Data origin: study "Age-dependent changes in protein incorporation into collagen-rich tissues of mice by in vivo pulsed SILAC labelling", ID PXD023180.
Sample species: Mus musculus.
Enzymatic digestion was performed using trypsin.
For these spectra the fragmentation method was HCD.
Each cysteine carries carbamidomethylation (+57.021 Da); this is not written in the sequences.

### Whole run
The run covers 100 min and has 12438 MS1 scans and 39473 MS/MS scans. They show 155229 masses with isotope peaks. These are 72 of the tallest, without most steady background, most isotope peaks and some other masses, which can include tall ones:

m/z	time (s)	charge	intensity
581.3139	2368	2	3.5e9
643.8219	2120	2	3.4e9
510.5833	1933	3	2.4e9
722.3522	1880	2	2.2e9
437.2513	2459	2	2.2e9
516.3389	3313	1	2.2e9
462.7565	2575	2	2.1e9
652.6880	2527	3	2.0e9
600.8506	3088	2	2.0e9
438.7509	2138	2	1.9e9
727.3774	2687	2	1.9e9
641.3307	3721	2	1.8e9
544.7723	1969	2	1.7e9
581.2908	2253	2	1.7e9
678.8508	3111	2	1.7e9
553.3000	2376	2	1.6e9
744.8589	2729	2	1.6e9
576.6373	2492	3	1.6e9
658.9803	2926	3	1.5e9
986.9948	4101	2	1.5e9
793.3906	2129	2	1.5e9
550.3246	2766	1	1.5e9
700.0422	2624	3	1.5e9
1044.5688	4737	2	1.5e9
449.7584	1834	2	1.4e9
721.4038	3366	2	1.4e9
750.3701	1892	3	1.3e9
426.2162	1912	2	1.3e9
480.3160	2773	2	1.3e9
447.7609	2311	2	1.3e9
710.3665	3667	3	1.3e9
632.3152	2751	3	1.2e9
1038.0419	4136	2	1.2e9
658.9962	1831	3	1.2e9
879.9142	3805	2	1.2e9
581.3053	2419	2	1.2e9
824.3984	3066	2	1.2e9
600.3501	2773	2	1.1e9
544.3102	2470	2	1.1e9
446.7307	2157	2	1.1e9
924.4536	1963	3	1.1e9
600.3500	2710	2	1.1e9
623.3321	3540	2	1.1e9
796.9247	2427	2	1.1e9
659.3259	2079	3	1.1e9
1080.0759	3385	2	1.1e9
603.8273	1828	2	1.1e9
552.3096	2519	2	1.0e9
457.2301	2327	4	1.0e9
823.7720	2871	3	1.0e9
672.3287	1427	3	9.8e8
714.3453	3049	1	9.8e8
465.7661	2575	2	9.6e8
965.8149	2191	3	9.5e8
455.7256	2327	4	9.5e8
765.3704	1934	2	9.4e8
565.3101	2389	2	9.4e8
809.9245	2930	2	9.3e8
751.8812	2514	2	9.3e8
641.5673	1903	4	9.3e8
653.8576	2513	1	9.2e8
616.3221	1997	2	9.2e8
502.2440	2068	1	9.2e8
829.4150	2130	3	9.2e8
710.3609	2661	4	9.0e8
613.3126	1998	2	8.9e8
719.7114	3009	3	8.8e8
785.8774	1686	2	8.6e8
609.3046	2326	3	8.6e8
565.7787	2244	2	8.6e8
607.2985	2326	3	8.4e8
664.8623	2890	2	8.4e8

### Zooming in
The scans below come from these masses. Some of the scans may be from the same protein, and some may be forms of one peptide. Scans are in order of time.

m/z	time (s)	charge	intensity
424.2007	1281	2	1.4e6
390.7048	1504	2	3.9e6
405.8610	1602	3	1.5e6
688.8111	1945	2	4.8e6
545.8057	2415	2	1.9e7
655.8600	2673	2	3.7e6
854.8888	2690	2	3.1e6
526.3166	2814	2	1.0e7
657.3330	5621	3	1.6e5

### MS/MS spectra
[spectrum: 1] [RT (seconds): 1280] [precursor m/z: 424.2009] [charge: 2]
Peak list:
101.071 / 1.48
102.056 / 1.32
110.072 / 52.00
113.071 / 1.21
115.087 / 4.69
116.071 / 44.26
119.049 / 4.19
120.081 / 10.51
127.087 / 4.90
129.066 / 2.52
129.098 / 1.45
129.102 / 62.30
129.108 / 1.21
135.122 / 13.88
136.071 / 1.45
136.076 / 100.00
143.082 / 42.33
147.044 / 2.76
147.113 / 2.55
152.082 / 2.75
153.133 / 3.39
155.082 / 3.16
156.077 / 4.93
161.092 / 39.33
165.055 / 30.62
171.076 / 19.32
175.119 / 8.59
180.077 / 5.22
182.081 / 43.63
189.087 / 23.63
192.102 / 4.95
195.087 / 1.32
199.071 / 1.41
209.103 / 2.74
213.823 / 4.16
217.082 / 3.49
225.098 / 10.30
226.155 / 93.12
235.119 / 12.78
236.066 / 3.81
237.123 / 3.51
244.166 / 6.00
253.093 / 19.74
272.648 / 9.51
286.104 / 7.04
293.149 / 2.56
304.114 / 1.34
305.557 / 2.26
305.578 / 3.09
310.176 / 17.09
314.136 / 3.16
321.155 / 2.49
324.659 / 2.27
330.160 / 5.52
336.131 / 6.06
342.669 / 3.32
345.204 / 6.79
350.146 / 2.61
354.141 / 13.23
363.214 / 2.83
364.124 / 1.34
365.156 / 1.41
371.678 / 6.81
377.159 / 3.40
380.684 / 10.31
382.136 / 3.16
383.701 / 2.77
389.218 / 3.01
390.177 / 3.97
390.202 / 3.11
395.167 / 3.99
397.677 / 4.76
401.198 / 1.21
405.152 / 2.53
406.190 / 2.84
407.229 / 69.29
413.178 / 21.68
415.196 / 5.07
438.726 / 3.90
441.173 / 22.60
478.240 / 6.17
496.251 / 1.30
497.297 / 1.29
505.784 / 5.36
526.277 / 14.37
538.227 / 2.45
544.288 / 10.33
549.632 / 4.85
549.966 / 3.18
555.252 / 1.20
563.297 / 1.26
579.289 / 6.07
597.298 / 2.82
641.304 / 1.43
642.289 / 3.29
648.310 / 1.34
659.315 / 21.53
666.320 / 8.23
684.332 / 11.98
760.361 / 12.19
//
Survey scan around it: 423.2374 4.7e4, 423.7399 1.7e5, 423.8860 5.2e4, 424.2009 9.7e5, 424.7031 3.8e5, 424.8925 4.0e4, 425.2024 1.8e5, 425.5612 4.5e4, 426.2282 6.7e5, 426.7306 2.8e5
Likeliest peptide: STDHPKY, almost certain, 99%
Protein: Histone H1.0 (H1-0, P10922)
Assigned peaks: 182.08 is y1, 310.18 is y2, 407.23 is y3, 544.29 is y4, 272.65 is y4++, 659.32 is y5, 330.16 is y5++, 760.36 is y6, 380.68 is y6++, 189.09 is b2, 304.11 is b3, 441.17 is b4, 538.23 is b5, 666.32 is b6, 293.15 is y2-NH3, 389.22 is y3-H2O, 390.20 is y3-NH3, 526.28 is y4-H2O, 641.30 is y5-H2O, 642.29 is y5-NH3, 321.16 is y5-H2O++, 371.68 is y6-H2O++, 171.08 is b2-H2O, 286.10 is b3-H2O, 648.31 is b6-H2O, 324.66 is b6-H2O++, 161.09 is a2, 413.18 is a4, 415.20 is prec-H2O++, 199.07 is internal TD-H2O, 217.08 is internal TD, 225.10 is internal DH-CO, 226.16 is internal PK, 235.12 is internal HP, 253.09 is internal DH, 336.13 is internal TDH-H2O, 350.15 is internal DHP, 354.14 is internal TDH, 363.21 is internal HPK, 478.24 is internal DHPK, 110.07 is immonium H, 136.08 is immonium Y

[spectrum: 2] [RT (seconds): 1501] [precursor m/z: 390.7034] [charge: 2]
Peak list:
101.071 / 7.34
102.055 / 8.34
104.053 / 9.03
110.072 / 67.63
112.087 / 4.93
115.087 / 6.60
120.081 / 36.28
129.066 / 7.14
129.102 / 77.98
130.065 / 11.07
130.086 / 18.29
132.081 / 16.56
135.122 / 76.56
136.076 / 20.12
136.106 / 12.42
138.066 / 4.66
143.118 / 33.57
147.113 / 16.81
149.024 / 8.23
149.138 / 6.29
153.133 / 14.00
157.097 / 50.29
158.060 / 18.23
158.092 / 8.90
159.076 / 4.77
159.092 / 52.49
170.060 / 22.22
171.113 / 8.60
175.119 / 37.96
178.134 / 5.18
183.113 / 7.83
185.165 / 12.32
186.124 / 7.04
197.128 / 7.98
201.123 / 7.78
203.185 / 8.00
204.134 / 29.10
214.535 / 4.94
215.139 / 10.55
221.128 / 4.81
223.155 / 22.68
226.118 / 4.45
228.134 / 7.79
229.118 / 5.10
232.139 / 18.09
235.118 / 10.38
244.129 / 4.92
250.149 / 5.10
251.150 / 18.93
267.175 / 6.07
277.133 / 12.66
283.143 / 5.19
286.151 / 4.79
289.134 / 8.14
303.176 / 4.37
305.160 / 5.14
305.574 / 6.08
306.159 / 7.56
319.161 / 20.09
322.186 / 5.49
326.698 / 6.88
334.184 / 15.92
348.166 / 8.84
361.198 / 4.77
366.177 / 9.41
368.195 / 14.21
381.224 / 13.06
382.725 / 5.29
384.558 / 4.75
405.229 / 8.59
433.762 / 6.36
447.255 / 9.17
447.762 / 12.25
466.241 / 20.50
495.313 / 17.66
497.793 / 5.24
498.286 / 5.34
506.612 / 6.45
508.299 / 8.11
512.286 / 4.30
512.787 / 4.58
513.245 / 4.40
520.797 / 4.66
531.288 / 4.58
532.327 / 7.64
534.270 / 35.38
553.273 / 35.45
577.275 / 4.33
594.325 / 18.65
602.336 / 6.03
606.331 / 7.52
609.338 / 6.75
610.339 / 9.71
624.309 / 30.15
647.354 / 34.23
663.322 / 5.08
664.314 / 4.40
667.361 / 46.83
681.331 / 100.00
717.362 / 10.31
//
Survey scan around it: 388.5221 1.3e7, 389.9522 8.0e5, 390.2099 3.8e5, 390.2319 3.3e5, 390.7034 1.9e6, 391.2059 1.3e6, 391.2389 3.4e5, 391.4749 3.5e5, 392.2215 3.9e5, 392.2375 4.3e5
Likeliest peptide: VGASGSFR, almost certain, 99%
Protein: Histone H1.0 (H1-0, P10922)
Assigned peaks: 175.12 is y1, 322.19 is y2, 466.24 is y4, 553.27 is y5, 624.31 is y6, 681.33 is y7, 157.10 is b2, 228.13 is b3, 158.09 is y1-NH3, 305.16 is y2-NH3, 663.32 is y7-H2O, 129.10 is a2, 112.09 is immonium R-NH3, 120.08 is immonium F

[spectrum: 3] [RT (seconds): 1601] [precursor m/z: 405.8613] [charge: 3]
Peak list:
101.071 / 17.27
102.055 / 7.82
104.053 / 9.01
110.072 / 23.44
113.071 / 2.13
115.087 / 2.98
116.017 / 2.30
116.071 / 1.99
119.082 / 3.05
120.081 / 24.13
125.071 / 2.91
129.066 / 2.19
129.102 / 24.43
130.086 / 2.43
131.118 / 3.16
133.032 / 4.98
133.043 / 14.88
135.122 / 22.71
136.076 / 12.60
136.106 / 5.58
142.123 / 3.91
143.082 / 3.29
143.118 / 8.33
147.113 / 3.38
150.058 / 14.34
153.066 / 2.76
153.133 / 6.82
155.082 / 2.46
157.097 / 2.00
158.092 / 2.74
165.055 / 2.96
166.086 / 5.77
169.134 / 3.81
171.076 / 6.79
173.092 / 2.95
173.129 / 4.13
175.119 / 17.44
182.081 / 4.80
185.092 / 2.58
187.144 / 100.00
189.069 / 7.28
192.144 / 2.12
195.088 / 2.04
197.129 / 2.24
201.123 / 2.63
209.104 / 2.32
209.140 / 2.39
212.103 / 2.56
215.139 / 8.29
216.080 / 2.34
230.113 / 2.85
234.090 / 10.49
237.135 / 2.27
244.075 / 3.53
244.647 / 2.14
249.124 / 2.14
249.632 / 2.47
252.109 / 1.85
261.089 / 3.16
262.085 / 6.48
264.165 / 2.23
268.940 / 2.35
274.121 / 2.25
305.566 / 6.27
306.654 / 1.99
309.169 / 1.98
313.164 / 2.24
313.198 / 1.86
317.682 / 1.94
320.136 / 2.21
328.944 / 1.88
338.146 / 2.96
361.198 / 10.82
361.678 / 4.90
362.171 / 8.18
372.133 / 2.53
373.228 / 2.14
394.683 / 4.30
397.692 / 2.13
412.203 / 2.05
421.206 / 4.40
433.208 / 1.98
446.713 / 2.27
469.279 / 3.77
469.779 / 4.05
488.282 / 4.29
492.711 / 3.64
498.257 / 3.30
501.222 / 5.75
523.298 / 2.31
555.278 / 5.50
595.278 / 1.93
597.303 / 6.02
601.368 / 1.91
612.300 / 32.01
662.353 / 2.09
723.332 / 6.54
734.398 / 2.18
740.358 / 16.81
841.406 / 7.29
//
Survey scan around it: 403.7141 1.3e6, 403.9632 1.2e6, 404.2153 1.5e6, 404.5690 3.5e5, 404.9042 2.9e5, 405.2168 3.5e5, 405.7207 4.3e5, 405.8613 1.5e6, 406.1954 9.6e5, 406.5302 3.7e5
Likeliest peptide: TLCTQGGHWR, almost certain, 99%
Protein: Bone marrow proteoglycan (Prg2, Q61878)
Assigned peaks: 175.12 is y1, 361.20 is y2, 498.26 is y3, 249.63 is y3++, 555.28 is y4, 612.30 is y5, 306.65 is y5++, 740.36 is y6, 841.41 is y7, 421.21 is y7++, 501.22 is y8++, 215.14 is b2, 158.09 is y1-NH3, 595.28 is y5-NH3, 723.33 is y6-NH3, 362.17 is y6-NH3++, 412.20 is y7-H2O++, 492.71 is y8-NH3++, 197.13 is b2-H2O, 187.14 is a2, 195.09 is internal GH, 212.10 is internal TQ-H2O, 230.11 is internal TQ, 234.09 is internal CT-CO, 244.08 is internal CT-H2O, 252.11 is internal GGH, 262.09 is internal CT, 274.12 is internal LC, 101.07 is immonium Q, 110.07 is immonium H, 133.04 is immonium C(cam)

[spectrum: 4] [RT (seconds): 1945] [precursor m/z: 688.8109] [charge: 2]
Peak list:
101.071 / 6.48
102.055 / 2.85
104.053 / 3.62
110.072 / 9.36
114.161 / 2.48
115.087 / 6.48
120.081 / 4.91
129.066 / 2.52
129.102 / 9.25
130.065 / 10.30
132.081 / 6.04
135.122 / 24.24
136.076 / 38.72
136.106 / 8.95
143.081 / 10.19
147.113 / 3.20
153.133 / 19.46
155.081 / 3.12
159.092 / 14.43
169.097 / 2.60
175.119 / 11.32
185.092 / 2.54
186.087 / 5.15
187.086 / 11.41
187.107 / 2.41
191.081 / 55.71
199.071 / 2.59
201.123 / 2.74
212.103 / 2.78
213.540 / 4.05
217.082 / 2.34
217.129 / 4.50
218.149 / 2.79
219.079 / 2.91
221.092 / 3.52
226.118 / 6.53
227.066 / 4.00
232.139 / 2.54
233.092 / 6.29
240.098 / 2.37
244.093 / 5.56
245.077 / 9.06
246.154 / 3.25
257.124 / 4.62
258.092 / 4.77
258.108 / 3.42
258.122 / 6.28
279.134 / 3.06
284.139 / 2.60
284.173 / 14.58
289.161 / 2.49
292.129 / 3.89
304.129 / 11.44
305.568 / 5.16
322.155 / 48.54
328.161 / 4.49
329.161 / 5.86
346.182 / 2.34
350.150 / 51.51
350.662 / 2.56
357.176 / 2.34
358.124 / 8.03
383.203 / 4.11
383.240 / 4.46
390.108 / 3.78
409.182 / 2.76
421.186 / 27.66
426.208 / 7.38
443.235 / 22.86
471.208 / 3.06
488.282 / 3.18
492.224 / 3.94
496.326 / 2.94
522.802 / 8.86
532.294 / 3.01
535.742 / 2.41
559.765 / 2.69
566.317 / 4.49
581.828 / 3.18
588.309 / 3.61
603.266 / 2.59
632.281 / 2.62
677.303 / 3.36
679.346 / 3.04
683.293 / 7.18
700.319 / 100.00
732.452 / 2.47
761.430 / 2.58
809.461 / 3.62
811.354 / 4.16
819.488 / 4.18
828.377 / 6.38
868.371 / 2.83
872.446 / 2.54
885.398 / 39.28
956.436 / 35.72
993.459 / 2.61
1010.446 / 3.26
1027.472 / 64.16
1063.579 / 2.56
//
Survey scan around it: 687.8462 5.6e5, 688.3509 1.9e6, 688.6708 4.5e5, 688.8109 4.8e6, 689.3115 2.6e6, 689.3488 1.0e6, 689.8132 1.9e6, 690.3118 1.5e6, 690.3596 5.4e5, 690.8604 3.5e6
Likeliest peptide: YWAAGQPCPGGGR, almost certain, 99%
Protein: Bone marrow proteoglycan (Prg2, Q61878)
Assigned peaks: 175.12 is y1, 232.14 is y2, 289.16 is y3, 346.18 is y4, 443.24 is y5, 603.27 is y6, 700.32 is y7, 350.66 is y7++, 828.38 is y8, 885.40 is y9, 956.44 is y10, 1027.47 is y11, 350.15 is b2, 421.19 is b3, 492.22 is b4, 677.30 is b6, 426.21 is y5-NH3, 683.29 is y7-NH3, 811.35 is y8-NH3, 868.37 is y9-NH3, 1010.45 is y11-NH3, 322.16 is a2, 115.09 is internal AA-CO, 129.07 is internal AG, 143.08 is internal AA, 155.08 is internal PG, 186.09 is internal GQ, 212.10 is internal PGG, 226.12 is internal QP, 257.12 is internal AGQ, 258.09 is internal PC, 258.12 is internal WA, 328.16 is internal AAGQ, 329.16 is internal WAA, 101.07 is immonium Q, 136.08 is immonium Y, 159.09 is immonium W

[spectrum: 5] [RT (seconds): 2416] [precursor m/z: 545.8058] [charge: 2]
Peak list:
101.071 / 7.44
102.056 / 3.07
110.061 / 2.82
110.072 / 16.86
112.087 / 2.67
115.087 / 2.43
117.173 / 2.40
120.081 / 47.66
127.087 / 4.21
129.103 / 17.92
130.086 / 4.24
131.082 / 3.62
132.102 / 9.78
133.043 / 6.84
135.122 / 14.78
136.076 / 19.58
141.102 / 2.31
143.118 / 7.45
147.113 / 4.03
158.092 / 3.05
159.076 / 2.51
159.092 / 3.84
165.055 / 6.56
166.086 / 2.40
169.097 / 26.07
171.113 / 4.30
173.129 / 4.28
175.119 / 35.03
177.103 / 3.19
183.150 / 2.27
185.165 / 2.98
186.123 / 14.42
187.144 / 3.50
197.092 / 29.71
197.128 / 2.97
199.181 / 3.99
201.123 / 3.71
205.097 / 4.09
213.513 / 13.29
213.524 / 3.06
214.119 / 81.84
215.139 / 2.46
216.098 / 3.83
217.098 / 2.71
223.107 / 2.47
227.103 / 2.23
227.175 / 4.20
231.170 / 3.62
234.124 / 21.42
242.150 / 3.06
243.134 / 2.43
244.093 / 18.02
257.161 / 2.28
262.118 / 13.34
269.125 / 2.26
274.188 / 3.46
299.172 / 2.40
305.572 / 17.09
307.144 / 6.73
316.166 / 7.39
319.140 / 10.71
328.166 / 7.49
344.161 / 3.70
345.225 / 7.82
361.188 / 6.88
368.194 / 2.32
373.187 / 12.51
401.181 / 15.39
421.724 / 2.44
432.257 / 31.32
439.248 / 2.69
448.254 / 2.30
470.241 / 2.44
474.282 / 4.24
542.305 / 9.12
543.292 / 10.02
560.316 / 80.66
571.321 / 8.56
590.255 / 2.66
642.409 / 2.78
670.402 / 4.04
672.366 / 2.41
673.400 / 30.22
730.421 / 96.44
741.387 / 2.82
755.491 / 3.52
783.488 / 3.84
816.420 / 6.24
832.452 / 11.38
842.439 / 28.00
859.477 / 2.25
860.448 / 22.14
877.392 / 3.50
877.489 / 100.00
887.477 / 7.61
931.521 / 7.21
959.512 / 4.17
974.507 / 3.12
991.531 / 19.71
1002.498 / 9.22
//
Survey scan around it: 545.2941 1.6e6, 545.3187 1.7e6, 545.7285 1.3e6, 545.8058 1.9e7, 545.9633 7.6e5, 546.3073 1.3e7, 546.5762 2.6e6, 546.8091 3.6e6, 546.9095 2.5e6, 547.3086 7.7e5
Likeliest peptide: VNFGIQSAVR, almost certain, 99%
Protein: Bone marrow proteoglycan (Prg2, Q61878)
Assigned peaks: 175.12 is y1, 274.19 is y2, 345.23 is y3, 432.26 is y4, 560.32 is y5, 673.40 is y6, 730.42 is y7, 877.49 is y8, 439.25 is y8++, 991.53 is y9, 214.12 is b2, 361.19 is b3, 158.09 is y1-NH3, 257.16 is y2-NH3, 542.31 is y5-H2O, 543.29 is y5-NH3, 859.48 is y8-H2O, 974.51 is y9-NH3, 197.09 is b2-NH3, 344.16 is b3-NH3, 401.18 is b4-NH3, 186.12 is a2, 131.08 is internal SA-CO, 143.12 is internal GI-CO, 159.08 is internal SA, 171.11 is internal GI, 177.10 is internal FG-CO, 205.10 is internal FG, 216.10 is internal QS, 234.12 is internal NF-CO, 242.15 is internal IQ, 262.12 is internal NF, 299.17 is internal GIQ, 319.14 is internal NFG, 101.07 is immonium Q, 112.09 is immonium R-NH3, 120.08 is immonium F

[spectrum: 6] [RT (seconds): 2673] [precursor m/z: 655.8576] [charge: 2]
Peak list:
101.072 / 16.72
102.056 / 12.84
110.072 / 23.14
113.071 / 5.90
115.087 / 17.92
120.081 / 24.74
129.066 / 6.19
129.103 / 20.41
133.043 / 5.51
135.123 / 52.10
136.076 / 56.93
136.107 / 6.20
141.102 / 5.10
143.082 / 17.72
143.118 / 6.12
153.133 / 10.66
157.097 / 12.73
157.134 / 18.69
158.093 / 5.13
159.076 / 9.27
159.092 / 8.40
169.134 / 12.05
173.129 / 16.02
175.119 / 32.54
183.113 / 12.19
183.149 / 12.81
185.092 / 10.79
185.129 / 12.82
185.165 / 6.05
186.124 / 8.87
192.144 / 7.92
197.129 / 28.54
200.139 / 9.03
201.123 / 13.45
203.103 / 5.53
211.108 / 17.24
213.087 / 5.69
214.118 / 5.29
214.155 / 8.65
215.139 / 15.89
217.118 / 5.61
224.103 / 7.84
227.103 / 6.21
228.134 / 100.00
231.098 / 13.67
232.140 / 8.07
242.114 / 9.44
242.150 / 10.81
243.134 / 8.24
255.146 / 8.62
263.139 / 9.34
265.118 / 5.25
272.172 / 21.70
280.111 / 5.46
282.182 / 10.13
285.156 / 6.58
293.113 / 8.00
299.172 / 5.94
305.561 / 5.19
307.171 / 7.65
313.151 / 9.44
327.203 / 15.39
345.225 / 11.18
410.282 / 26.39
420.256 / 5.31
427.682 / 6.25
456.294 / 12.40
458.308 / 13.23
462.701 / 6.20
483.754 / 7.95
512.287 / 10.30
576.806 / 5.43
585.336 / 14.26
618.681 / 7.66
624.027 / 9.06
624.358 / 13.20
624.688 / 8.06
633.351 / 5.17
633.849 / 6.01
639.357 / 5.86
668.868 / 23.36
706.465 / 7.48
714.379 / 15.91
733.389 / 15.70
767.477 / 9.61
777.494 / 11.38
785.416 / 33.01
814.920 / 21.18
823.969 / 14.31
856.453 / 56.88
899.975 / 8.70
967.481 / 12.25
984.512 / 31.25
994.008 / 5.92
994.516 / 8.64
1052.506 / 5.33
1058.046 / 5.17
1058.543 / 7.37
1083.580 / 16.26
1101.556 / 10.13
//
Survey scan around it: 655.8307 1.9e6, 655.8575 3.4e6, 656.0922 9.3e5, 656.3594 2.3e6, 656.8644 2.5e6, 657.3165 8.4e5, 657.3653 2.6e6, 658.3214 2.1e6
Likeliest peptide: LNVQAAEEALPR, almost certain, 99%
Protein: Glycerol-3-phosphate dehydrogenase, mitochondrial (Gpd2, Q64521)
Assigned peaks: 175.12 is y1, 272.17 is y2, 456.29 is y4, 585.34 is y5, 714.38 is y6, 785.42 is y7, 856.45 is y8, 984.51 is y9, 1083.58 is y10, 228.13 is b2, 327.20 is b3, 158.09 is y1-NH3, 255.15 is y2-NH3, 967.48 is y9-NH3, 483.75 is y9-H2O++, 211.11 is b2-NH3, 200.14 is a2, 282.18 is internal ALP, 299.17 is internal VQA, 101.07 is immonium Q, 102.06 is immonium E

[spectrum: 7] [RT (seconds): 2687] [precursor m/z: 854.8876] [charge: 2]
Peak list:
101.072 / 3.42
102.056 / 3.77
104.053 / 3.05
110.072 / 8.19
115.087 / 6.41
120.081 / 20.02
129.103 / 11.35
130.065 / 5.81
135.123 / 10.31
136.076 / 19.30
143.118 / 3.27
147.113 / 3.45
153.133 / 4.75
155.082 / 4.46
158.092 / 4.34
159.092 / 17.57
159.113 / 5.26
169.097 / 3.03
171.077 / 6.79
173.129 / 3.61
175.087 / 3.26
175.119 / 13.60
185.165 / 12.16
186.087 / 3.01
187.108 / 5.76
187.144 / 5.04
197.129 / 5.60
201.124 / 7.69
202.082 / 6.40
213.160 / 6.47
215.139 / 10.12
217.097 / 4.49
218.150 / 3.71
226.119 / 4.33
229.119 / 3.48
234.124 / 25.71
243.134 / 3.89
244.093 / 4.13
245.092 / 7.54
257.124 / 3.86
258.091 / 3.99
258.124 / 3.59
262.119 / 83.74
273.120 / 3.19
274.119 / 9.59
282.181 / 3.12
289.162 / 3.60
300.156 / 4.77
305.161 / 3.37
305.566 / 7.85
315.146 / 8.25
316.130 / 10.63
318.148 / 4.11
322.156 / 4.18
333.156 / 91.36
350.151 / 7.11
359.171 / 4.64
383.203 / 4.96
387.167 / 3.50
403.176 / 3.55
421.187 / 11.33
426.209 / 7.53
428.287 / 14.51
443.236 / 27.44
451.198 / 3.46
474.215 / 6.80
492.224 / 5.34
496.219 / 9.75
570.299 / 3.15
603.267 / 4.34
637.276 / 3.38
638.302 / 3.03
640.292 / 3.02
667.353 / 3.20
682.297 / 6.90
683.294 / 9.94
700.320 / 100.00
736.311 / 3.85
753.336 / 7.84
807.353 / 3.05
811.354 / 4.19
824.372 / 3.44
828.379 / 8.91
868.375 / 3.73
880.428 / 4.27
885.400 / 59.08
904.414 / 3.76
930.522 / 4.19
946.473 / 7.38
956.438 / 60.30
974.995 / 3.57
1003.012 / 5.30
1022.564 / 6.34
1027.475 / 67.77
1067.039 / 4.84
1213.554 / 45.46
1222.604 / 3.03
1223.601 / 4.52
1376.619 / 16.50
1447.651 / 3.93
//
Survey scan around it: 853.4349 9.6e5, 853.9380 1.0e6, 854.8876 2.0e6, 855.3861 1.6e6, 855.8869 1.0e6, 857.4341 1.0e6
Against scan 4, the neutral mass is about 332.15 Da heavier. Recurring here: that scan's y3, y5, y6, y7, y8, y9, y10 and y11. Shifted by that mass: scan 4's b2 to 682.30 (b5 here), b3 to 753.34 (b6 here), b4 to 824.37 (b7 here).
Likeliest peptide: NFAYWAAGQPCPGGGR, almost certain, 99%
Protein: Bone marrow proteoglycan (Prg2, Q61878)
Assigned peaks: 175.12 is y1, 289.16 is y3, 443.24 is y5, 603.27 is y6, 700.32 is y7, 828.38 is y8, 885.40 is y9, 956.44 is y10, 1027.48 is y11, 1213.55 is y12, 1376.62 is y13, 1447.65 is y14, 262.12 is b2, 333.16 is b3, 496.22 is b4, 682.30 is b5, 753.34 is b6, 824.37 is b7, 158.09 is y1-NH3, 426.21 is y5-NH3, 683.29 is y7-NH3, 811.35 is y8-NH3, 868.38 is y9-NH3, 245.09 is b2-NH3, 315.15 is b3-H2O, 316.13 is b3-NH3, 736.31 is b6-NH3, 807.35 is b7-NH3, 234.12 is a2, 305.16 is a3, 155.08 is internal PG, 186.09 is internal GQ, 226.12 is internal QP, 257.12 is internal AGQ, 258.09 is internal PC, 258.12 is internal WA, 322.16 is internal YW-CO, 350.15 is internal YW, 421.19 is internal AYW, 492.22 is internal AYWA, 101.07 is immonium Q, 120.08 is immonium F, 136.08 is immonium Y, 159.09 is immonium W

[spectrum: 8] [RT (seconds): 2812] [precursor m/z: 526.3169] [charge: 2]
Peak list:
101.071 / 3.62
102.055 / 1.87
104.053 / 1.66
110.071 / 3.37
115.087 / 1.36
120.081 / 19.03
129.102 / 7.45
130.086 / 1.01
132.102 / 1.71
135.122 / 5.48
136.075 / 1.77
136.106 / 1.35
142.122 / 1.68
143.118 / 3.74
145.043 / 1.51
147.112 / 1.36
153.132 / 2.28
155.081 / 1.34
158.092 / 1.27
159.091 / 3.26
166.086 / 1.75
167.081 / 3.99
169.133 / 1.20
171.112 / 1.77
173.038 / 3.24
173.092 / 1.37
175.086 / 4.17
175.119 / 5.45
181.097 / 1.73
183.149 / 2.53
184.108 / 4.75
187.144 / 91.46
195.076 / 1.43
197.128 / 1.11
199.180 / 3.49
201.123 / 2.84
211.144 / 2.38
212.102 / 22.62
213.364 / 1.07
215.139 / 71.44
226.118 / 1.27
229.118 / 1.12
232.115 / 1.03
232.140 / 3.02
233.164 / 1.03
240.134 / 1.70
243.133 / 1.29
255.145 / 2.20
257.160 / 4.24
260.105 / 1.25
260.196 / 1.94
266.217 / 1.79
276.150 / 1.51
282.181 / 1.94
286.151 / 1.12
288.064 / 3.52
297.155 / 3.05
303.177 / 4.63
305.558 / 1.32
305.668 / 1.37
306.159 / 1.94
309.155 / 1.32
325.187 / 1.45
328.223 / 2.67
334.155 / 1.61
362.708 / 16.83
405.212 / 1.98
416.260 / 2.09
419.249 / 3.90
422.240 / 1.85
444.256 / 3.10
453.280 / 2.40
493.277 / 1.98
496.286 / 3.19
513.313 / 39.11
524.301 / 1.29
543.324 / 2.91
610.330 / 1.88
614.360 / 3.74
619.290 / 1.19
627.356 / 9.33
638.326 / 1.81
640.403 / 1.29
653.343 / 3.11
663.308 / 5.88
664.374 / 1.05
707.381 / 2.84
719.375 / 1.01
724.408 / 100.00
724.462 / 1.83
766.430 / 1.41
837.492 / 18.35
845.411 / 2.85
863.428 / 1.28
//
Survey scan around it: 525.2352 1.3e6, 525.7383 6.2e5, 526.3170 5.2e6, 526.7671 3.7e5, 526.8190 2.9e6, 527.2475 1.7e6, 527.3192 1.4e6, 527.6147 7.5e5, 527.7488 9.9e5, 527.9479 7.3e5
Likeliest peptide: TIIPNPLAGR, almost certain, 99%
Protein: Histidine-rich calcium-binding protein (Hrc, Q9WVE4)
Assigned peaks: 175.12 is y1, 232.14 is y2, 303.18 is y3, 416.26 is y4, 513.31 is y5, 257.16 is y5++, 627.36 is y6, 724.41 is y7, 362.71 is y7++, 837.49 is y8, 419.25 is y8++, 215.14 is b2, 328.22 is b3, 158.09 is y1-NH3, 286.15 is y3-NH3, 496.29 is y5-NH3, 610.33 is y6-NH3, 305.67 is y6-NH3++, 707.38 is y7-NH3, 197.13 is b2-H2O, 187.14 is a2, 183.15 is internal IP-CO, 184.11 is internal PN-CO, 211.14 is internal IP, 212.10 is internal PN, 282.18 is internal PLA, 309.16 is internal PNP, 325.19 is internal IPN, 422.24 is internal IPNP, 493.28 is internal PNPLA

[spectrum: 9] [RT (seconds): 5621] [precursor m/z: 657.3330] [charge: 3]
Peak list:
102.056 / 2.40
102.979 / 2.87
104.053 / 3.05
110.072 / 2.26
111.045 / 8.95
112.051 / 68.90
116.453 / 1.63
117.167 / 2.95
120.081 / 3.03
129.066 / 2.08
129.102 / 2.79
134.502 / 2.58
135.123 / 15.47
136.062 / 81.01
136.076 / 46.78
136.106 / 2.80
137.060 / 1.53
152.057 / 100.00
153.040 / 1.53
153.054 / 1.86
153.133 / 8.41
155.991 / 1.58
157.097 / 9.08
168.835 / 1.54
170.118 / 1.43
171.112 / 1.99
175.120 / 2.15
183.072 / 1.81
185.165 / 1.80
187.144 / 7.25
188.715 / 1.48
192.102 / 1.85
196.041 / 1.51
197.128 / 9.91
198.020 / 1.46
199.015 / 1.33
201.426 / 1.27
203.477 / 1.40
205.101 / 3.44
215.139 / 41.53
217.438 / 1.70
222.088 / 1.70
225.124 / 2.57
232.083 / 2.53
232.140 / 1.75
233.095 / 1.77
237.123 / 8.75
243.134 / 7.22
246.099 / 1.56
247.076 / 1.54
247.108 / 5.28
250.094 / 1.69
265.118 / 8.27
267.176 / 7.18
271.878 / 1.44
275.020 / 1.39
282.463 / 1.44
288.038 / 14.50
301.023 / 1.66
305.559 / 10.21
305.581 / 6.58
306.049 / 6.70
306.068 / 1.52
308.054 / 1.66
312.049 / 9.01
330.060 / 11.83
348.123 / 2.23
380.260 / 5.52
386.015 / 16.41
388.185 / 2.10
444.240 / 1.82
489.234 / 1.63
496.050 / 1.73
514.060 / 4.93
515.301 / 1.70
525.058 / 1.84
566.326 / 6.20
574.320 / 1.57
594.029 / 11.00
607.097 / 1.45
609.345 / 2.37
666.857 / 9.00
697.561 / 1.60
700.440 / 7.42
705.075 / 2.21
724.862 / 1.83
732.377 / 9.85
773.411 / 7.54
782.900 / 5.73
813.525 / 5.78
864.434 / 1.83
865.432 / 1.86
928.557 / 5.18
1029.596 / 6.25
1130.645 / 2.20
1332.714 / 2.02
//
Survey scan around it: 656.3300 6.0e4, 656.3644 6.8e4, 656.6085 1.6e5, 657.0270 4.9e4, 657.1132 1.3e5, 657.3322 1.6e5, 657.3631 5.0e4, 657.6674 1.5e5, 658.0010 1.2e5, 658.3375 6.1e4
Likeliest peptide: EIYTMDSTTDIK[Label:13C(6)]ADINK[Label:13C(6)], almost certain, 99%
Protein: Lysosome-associated membrane glycoprotein 1 (Lamp1, P11438)
Assigned peaks: 153.13 is y1, 267.18 is y2, 380.26 is y3, 566.33 is y5, 700.44 is y6, 813.53 is y7, 928.56 is y8, 1029.60 is y9, 515.30 is y9++, 1130.65 is y10, 609.35 is y11++, 1332.71 is y12, 666.86 is y12++, 732.38 is y13++, 782.90 is y14++, 864.43 is y15++, 243.13 is b2, 135.12 is y1-H2O, 136.11 is y1-NH3, 225.12 is b2-H2O, 388.19 is b3-H2O, 489.23 is b4-H2O, 102.06 is a1, 215.14 is a2, 348.12 is internal TMD, 104.05 is immonium M, 136.08 is immonium Y

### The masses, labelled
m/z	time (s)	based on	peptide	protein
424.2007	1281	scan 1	STDHPKY	H1-0
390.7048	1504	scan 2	VGASGSFR	H1-0
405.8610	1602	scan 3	TLCTQGGHWR	Prg2
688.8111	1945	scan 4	YWAAGQPCPGGGR	Prg2
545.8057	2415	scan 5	VNFGIQSAVR	Prg2
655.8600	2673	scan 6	LNVQAAEEALPR	Gpd2
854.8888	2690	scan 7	NFAYWAAGQPCPGGGR	Prg2
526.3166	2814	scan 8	TIIPNPLAGR	Hrc
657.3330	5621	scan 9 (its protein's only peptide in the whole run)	EIYTMDSTTDIK[Label:13C(6)]ADINK[Label:13C(6)]	Lamp1 (rests on one peptide)

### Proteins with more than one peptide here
- Scans 1 and 2: 2 peptides of Histone H1.0 (H1-0, P10922). These scans cover residues 22-28 and 87-94 of its 194 residues.
- Scans 3, 4, 5 and 7: 4 peptides of Bone marrow proteoglycan (Prg2, Q61878). These scans cover residues 142-151, 182-197 and 200-209 of its 223 residues.